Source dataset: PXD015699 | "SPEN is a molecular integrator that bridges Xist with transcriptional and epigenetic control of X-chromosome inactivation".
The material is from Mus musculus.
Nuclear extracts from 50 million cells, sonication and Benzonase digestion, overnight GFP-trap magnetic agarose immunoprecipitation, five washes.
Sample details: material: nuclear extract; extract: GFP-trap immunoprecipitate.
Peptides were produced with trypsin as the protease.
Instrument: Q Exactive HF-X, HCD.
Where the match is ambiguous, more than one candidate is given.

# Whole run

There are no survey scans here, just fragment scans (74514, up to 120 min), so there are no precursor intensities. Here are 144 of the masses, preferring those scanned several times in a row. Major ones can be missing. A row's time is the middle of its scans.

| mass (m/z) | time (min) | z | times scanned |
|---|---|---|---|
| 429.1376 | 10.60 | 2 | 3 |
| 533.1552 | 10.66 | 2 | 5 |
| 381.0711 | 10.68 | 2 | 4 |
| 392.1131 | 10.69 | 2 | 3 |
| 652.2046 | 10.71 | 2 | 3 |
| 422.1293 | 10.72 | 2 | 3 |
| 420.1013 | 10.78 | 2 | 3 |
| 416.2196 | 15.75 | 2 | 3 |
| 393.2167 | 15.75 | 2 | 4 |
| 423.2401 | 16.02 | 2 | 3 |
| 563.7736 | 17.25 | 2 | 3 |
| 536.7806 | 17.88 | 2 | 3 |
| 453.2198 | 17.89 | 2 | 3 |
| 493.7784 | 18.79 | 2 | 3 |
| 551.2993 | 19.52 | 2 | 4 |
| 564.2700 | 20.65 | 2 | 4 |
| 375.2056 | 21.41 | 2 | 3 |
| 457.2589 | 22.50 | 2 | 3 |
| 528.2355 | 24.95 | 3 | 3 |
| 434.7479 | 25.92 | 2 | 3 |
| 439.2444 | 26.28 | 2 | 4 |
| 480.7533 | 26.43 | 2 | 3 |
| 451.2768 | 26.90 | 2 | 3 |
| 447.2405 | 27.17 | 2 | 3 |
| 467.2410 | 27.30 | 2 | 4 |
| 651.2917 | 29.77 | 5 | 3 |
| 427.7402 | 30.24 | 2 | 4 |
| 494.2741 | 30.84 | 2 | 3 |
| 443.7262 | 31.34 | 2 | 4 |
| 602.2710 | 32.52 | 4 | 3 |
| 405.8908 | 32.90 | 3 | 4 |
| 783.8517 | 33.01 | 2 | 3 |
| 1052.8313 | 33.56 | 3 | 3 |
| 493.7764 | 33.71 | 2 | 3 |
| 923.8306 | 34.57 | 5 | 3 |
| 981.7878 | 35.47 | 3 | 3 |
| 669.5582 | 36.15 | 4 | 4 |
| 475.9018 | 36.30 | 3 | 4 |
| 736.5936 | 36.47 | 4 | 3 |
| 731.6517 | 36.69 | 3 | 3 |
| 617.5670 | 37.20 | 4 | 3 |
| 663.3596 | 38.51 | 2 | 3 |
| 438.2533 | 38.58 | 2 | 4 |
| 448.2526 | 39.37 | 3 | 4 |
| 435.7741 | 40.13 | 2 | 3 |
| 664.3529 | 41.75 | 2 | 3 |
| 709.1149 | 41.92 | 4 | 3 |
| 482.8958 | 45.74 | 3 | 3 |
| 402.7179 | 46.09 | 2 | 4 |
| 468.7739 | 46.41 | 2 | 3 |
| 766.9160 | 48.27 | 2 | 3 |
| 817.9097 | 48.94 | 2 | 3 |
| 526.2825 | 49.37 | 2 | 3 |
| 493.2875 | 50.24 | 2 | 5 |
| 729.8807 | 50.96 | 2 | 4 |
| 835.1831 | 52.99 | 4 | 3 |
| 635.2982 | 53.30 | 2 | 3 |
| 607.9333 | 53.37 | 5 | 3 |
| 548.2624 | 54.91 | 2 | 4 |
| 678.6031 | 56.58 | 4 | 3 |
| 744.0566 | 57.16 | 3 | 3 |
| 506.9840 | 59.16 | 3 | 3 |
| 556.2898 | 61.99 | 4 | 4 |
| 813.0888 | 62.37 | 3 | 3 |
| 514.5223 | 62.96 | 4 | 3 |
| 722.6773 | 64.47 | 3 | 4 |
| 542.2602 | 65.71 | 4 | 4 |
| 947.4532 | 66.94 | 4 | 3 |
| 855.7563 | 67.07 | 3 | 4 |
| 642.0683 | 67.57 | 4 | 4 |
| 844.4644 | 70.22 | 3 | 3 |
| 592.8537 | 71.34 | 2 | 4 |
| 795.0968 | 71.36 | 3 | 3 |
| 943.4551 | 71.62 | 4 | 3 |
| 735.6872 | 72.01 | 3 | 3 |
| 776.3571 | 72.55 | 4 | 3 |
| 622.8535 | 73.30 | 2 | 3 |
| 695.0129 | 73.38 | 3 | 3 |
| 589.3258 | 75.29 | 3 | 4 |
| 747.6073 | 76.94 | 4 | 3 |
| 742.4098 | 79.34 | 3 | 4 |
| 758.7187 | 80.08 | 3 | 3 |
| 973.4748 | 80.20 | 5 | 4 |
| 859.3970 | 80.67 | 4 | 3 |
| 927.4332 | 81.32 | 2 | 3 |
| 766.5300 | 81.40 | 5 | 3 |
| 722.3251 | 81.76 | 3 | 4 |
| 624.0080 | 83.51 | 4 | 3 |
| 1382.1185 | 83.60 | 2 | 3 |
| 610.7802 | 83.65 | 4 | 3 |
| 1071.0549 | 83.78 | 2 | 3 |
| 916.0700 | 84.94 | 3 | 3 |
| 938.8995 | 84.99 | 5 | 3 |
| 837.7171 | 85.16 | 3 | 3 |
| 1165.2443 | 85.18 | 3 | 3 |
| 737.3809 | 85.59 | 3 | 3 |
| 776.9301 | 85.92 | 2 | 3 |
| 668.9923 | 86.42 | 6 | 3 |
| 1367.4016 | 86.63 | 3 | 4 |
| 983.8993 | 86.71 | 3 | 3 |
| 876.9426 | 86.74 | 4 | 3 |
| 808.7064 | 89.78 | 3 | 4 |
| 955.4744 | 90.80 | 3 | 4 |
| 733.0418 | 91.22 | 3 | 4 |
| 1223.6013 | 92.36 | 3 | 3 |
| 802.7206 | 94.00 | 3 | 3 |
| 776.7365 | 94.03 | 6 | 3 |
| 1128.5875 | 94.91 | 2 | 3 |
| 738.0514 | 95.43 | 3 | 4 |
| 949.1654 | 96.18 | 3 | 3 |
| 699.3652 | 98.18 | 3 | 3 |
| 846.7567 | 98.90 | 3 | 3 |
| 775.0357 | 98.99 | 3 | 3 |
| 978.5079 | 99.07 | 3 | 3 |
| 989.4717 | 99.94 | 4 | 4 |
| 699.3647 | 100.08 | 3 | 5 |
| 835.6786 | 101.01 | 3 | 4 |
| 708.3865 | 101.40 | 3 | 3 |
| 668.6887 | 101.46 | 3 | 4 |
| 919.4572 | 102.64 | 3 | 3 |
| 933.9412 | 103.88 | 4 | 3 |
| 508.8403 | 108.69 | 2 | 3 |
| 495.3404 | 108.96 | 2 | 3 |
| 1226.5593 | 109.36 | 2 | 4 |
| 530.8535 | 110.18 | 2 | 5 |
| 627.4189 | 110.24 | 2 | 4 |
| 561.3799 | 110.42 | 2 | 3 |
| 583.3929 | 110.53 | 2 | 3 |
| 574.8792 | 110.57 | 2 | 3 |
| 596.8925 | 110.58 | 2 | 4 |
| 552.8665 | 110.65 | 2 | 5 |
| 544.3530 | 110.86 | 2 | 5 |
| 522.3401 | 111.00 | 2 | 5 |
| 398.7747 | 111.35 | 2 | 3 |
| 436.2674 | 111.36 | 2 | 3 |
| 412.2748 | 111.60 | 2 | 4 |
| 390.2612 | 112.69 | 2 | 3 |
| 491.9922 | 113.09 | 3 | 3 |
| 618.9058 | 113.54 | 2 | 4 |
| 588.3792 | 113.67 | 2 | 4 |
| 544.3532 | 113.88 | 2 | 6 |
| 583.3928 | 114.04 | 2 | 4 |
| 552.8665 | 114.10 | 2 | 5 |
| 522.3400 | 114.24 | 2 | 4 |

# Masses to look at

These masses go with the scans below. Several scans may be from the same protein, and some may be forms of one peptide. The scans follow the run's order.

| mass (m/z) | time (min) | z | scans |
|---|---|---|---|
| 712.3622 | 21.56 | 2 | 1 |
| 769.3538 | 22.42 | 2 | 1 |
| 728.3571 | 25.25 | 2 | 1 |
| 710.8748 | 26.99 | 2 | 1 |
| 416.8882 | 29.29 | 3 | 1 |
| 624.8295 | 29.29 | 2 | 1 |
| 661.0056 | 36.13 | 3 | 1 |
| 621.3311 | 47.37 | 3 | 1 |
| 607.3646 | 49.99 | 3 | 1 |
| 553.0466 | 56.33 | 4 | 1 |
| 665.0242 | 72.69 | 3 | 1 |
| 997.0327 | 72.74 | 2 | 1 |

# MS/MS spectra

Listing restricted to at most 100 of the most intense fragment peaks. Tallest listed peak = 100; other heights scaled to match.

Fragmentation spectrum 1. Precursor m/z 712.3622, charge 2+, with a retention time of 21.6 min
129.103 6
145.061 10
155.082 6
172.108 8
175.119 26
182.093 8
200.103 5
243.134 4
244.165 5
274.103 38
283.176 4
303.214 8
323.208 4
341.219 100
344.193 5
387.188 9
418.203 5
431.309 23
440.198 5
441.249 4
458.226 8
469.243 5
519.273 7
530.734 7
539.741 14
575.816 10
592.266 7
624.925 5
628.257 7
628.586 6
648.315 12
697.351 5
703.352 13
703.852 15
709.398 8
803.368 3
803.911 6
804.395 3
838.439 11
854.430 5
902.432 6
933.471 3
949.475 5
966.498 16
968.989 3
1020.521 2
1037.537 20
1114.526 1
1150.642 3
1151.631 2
Top candidate: SGELAQEYDKRK
Reliability: 0.99
Peak annotations:
- 303.214: y_2
- 431.309: y_3
- 709.398: y_5
- 838.439: y_6
- 966.498: y_7
- 1037.537: y_8
- 519.273: y_8^2
- 575.816: y_9^2
- 145.061: b_2
- 274.103: b_3
- 387.188: b_4
- 458.226: b_5
- 129.103: y_1-H2O
- 949.475: y_7-NH3
- 703.352: precursor-H2O^2
- 703.852: precursor-NH3^2
- 172.108: internal AQ-CO
- 200.103: internal AQ
- 243.134: internal EL

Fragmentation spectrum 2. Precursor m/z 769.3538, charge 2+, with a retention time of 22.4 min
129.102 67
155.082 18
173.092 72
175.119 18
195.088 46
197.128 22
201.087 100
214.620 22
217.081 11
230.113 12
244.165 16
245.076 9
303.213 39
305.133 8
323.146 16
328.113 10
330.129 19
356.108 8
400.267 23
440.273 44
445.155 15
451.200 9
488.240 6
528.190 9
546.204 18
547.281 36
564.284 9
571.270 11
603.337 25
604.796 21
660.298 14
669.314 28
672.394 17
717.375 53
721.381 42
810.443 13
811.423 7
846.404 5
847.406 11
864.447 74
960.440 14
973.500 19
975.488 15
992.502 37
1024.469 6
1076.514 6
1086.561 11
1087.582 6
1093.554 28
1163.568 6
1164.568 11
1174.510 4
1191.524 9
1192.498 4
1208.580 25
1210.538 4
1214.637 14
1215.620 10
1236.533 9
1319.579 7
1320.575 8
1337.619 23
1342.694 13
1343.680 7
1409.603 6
Top candidate: AEEDTQFNYHRK
Reliability: 0.99
Peak annotations:
- 303.213: y_2
- 440.273: y_3
- 603.337: y_4
- 717.375: y_5
- 864.447: y_6
- 992.502: y_7
- 1093.554: y_8
- 547.281: y_8^2
- 1208.580: y_9
- 604.796: y_9^2
- 1337.619: y_10
- 669.314: y_10^2
- 201.087: b_2
- 330.129: b_3
- 445.155: b_4
- 546.204: b_5
- 129.102: y_1-H2O
- 975.488: y_7-NH3
- 488.240: y_7-NH3^2
- 528.190: b_5-H2O
- 173.092: a_2
- 217.081: internal DT
- 230.113: internal TQ
- 245.076: internal ED
- 571.270: internal NYHR

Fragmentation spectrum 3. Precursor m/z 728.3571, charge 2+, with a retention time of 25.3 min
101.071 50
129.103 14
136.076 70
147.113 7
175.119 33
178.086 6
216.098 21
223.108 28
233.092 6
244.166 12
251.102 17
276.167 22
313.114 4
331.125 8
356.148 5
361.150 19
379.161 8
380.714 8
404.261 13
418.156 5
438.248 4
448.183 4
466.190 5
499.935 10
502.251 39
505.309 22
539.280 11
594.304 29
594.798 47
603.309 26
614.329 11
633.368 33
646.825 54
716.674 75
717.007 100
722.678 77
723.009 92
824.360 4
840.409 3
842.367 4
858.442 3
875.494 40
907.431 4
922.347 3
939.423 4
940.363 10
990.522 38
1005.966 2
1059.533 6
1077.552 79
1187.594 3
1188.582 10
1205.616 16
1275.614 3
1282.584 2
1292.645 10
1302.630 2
Top candidate: YSQSDLEQTKTR
Reliability: 0.99
Peak annotations:
- 175.119: y_1
- 276.167: y_2
- 404.261: y_3
- 505.309: y_4
- 633.368: y_5
- 875.494: y_7
- 438.248: y_7^2
- 990.522: y_8
- 1077.552: y_9
- 539.280: y_9^2
- 1205.616: y_10
- 603.309: y_10^2
- 1292.645: y_11
- 646.825: y_11^2
- 251.102: b_2
- 379.161: b_3
- 466.190: b_4
- 1059.533: y_9-H2O
- 1187.594: y_10-H2O
- 1188.582: y_10-NH3
- 594.304: y_10-H2O^2
- 594.798: y_10-NH3^2
- 1275.614: y_11-NH3
- 233.092: b_2-H2O
- 361.150: b_3-H2O
- 448.183: b_4-H2O
- 223.108: a_2
- 216.098: internal SQ
- 313.114: internal QSD-H2O
- 331.125: internal QSD
- 418.156: internal SQSD
- 101.071: immonium Q
- 136.076: immonium Y

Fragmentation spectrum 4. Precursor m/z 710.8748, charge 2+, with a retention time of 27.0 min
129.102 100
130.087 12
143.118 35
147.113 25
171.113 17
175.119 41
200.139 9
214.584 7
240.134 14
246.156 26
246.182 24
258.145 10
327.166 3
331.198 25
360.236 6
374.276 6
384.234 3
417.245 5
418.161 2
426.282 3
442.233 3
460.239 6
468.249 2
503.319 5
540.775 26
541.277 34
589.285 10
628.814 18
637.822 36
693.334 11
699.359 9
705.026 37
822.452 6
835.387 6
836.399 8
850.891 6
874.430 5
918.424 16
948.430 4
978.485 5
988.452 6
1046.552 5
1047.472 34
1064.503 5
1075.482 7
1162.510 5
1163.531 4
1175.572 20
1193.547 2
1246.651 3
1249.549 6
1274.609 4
Top candidate: NIREFEEEKVK
Reliability: 0.99
Peak annotations:
- 147.113: y_1
- 246.182: y_2
- 374.276: y_3
- 503.319: y_4
- 384.234: b_3
- 918.424: b_7
- 1047.472: b_8
- 1175.572: b_9
- 637.822: b_10^2
- 129.102: y_1-H2O
- 130.087: y_1-NH3
- 628.814: b_10-H2O^2
- 200.139: a_2

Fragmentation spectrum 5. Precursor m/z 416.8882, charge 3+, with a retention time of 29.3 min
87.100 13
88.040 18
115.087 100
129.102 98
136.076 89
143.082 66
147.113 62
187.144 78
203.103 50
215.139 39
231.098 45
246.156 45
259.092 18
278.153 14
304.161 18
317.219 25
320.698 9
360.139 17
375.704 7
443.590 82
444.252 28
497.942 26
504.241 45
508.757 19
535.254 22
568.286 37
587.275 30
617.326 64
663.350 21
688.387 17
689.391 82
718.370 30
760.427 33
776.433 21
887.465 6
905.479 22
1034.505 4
Top candidate: LTEELKEQMK
Reliability: 0.99
Peak annotations:
- 147.113: y_1
- 278.153: y_2
- 535.254: y_4
- 663.350: y_5
- 776.433: y_6
- 905.479: y_7
- 568.286: y_9^2
- 215.139: b_2
- 129.102: y_1-H2O
- 887.465: y_7-H2O
- 508.757: y_8-H2O^2
- 187.144: a_2
- 360.139: internal TEE

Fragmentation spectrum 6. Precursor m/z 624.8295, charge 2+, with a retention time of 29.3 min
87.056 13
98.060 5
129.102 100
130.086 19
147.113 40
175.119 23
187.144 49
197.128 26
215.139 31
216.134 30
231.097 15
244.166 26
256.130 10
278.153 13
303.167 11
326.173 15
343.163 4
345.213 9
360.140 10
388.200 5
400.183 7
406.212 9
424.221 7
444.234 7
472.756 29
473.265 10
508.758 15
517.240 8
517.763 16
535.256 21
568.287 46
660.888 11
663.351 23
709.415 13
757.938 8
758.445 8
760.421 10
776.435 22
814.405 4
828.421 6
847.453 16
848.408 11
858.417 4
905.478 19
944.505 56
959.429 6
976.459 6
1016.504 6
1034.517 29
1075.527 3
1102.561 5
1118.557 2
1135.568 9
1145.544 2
The same neutral mass as scan 5, in a different charge state and at about the same time. Shared peaks include scan 5's b_2, y_1, y_2, y_4, y_5, y_6, y_7 and y_9^2.
Top candidate: LTEELKEQMK
Reliability: 0.99
Peak annotations:
- 147.113: y_1
- 278.153: y_2
- 406.212: y_3
- 535.256: y_4
- 663.351: y_5
- 776.435: y_6
- 905.478: y_7
- 1034.517: y_8
- 517.763: y_8^2
- 1135.568: y_9
- 568.287: y_9^2
- 215.139: b_2
- 129.102: y_1-H2O
- 130.086: y_1-NH3
- 388.200: y_3-H2O
- 517.240: y_4-H2O
- 444.234: y_7-H2O^2
- 1016.504: y_8-H2O
- 508.758: y_8-H2O^2
- 197.128: b_2-H2O
- 326.173: b_3-H2O
- 187.144: a_2
- 231.097: internal TE
- 360.140: internal TEE
Likely interfering peptide: SKSPASVNGTPSSQLSTPK/3 at m/z 624.99, with b_2 216.134, y_2 244.166, b_3 303.167, y_3 345.213, y_7 760.421, b_9 828.421, y_8 847.453, y_9 944.505

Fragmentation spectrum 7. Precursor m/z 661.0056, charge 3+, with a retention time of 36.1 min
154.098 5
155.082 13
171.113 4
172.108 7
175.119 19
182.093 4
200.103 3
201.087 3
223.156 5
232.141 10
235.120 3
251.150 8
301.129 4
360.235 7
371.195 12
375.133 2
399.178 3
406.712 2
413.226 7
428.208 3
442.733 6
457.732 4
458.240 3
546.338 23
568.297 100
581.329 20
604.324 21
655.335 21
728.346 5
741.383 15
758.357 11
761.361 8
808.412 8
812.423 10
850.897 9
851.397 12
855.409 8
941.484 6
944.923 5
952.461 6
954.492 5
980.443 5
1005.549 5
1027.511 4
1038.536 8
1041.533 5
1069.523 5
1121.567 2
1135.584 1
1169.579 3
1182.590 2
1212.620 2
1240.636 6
Top candidate: EAELRQVQSQAHGLQMR
Reliability: 0.90
Peak annotations:
- 175.119: y_1
- 604.324: y_5
- 741.383: y_6
- 371.195: y_6^2
- 812.423: y_7
- 406.712: y_7^2
- 1027.511: y_9
- 201.087: b_2
- 954.492: b_8
- 1041.533: b_9
- 1240.636: b_11
- 655.335: precursor-NH3^3

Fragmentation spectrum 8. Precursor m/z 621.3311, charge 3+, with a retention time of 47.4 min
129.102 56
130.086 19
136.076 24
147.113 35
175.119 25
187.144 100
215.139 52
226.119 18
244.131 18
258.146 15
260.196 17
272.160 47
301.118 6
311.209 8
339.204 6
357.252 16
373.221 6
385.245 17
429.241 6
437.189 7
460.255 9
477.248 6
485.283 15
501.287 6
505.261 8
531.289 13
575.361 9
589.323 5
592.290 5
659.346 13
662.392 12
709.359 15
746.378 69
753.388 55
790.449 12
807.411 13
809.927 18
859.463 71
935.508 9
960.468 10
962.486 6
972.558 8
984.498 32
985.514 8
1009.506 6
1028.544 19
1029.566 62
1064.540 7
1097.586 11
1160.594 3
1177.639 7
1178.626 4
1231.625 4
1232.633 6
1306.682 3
Top candidate: AATLAQELEKFNRDQK
Reliability: 0.99
Peak annotations:
- 147.113: y_1
- 807.411: y_6
- 935.508: y_7
- 1064.540: y_8
- 1177.639: y_9
- 589.323: y_9^2
- 1306.682: y_10
- 753.388: y_12^2
- 809.927: y_13^2
- 244.131: b_3
- 129.102: y_1-H2O
- 130.086: y_1-NH3
- 258.146: y_2-NH3
- 1160.594: y_9-NH3
- 709.359: y_11-NH3^2
- 226.119: b_3-H2O
- 339.204: b_4-H2O

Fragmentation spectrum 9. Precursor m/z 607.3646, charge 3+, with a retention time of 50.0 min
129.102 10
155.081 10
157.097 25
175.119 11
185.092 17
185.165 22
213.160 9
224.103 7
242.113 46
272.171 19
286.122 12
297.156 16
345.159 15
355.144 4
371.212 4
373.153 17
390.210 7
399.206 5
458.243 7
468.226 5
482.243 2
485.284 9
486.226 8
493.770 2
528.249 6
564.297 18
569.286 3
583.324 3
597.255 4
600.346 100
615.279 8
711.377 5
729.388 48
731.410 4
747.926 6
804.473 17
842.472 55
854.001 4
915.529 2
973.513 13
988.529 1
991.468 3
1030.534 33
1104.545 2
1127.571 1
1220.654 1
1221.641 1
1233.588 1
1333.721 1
Top candidate: LVIDVIRYEPPHIKK
Reliability: 0.60
Lower-ranked matches: something unlisted (prob. 0.40)
Peak annotations:
- 747.926: y_12^2
- 804.473: y_13^2
- 854.001: y_14^2
- 213.160: b_2
- 129.102: y_1-H2O
- 185.165: a_2

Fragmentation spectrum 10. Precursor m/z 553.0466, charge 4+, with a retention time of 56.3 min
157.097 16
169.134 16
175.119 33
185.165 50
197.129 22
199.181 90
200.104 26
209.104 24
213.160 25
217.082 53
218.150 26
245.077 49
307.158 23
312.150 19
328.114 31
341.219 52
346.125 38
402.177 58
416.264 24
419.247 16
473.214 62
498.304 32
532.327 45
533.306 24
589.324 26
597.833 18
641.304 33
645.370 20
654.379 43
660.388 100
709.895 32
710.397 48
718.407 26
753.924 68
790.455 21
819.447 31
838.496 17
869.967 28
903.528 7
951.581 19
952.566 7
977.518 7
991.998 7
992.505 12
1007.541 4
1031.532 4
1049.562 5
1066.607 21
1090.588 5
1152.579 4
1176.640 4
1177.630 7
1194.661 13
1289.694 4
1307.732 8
Top candidate: IIDETMAQLQDLKNQHLAK
Reliability: 0.99
Peak annotations:
- 218.150: y_2
- 710.397: y_6
- 838.496: y_7
- 951.581: y_8
- 1066.607: y_9
- 1194.661: y_10
- 597.833: y_10^2
- 1307.732: y_11
- 654.379: y_11^2
- 718.407: y_12^2
- 753.924: y_13^2
- 819.447: y_14^2
- 869.967: y_15^2
- 991.998: y_17^2
- 1049.562: y_9-NH3
- 1176.640: y_10-H2O
- 1177.630: y_10-NH3
- 589.324: y_10-NH3^2
- 645.370: y_11-H2O^2
- 709.895: y_12-NH3^2
- 199.181: a_2
- 328.114: internal DET-H2O
- 346.125: internal DET
- 992.505: y_17^2 iso1

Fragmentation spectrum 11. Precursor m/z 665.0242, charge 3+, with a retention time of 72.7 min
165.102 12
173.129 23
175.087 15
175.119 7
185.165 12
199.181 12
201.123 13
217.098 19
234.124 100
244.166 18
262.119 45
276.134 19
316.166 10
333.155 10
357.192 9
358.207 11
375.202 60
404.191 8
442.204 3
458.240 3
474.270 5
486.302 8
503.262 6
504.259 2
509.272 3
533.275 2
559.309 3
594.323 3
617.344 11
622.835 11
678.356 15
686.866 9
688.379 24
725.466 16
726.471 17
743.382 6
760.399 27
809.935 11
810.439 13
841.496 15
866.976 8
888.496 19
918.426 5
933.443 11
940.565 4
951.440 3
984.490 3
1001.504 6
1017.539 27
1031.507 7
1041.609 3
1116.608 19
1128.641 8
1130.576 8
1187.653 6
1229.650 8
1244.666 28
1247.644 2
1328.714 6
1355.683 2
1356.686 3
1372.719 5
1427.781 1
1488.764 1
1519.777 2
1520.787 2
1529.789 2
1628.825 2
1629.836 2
Top candidate: NFLVFQGAVESIAMKNPK
Reliability: 0.99
Peak annotations:
- 244.166: y_2
- 358.207: y_3
- 486.302: y_4
- 617.344: y_5
- 688.379: y_6
- 888.496: y_8
- 1017.539: y_9
- 509.272: y_9^2
- 1116.608: y_10
- 1187.653: y_11
- 594.323: y_11^2
- 1244.666: y_12
- 622.835: y_12^2
- 1372.719: y_13
- 686.866: y_13^2
- 1519.777: y_14
- 760.399: y_14^2
- 809.935: y_15^2
- 262.119: b_2
- 375.202: b_3
- 474.270: b_4
- 678.356: y_13-NH3^2
- 357.192: b_3-H2O
- 234.124: a_2
- 173.129: internal SI-CO
- 201.123: internal SI
- 276.134: internal FQ
- 316.166: internal IAM
- 333.155: internal FQG
- 404.191: internal FQGA
- 810.439: y_15^2 iso1
- 1520.787: y_14 iso1

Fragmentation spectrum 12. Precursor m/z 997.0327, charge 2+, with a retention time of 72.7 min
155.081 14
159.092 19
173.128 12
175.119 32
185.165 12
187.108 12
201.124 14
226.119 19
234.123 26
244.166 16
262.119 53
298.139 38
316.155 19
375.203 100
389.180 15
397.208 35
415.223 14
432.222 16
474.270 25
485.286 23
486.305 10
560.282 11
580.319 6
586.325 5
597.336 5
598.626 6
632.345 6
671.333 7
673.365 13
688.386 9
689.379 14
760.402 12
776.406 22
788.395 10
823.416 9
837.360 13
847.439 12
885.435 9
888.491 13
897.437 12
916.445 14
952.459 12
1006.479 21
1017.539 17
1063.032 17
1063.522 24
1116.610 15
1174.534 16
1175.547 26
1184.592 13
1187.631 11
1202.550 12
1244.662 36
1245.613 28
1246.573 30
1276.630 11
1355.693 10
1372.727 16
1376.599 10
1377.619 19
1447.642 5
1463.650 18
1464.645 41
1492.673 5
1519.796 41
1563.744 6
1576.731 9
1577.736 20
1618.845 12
Same neutral mass as scan 11, in a different charge state and at about the same time. Shared peaks include that scan's y_6, y_8, y_9, y_10, y_12, y_13, y_14 and y_14^2.
Top candidate: NFLVFQGAVESIAMKNPK
Reliability: 0.99
Peak annotations:
- 244.166: y_2
- 486.305: y_4
- 688.386: y_6
- 888.491: y_8
- 1017.539: y_9
- 1116.610: y_10
- 1244.662: y_12
- 1372.727: y_13
- 1519.796: y_14
- 760.402: y_14^2
- 262.119: b_2
- 375.203: b_3
- 474.270: b_4
- 1355.693: y_13-NH3
- 234.123: a_2
- 432.222: internal VFQG

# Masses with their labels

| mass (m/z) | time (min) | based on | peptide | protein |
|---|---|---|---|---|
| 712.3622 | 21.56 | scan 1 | SGELAQEYDKRK | Smc1a |
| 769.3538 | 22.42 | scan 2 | AEEDTQFNYHRK | Smc1a |
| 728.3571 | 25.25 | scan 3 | YSQSDLEQTKTR | Smc1a |
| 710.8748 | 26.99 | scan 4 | NIREFEEEKVK | Smc1a |
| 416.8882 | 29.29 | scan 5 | LTEELKEQMK | Smc1a |
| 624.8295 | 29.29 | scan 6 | LTEELKEQMK | Smc1a |
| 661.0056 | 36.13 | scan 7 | EAELRQVQSQAHGLQMR | Smc1a |
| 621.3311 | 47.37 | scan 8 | AATLAQELEKFNRDQK | Smc1a |
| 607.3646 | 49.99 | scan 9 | LVIDVIRYEPPHIKK (uncertain) | Smc1a, if the peptide is right |
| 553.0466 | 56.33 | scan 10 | IIDETMAQLQDLKNQHLAK | Smc1a |
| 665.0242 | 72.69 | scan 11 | NFLVFQGAVESIAMKNPK | Smc1a |
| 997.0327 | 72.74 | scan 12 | NFLVFQGAVESIAMKNPK | Smc1a |

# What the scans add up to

- Scans 1, 2, 3, 4, 5, 6, 7, 8, 10, 11 and 12: 9 peptides of Structural maintenance of chromosomes protein 1A (Smc1a, Q9CU62). These scans cover residues 132-149, 161-172, 178-189, 386-401, 681-690, 695-711, 714-725, 788-798 and 862-880 of its 1233 residues. Scan 9 may belong here too.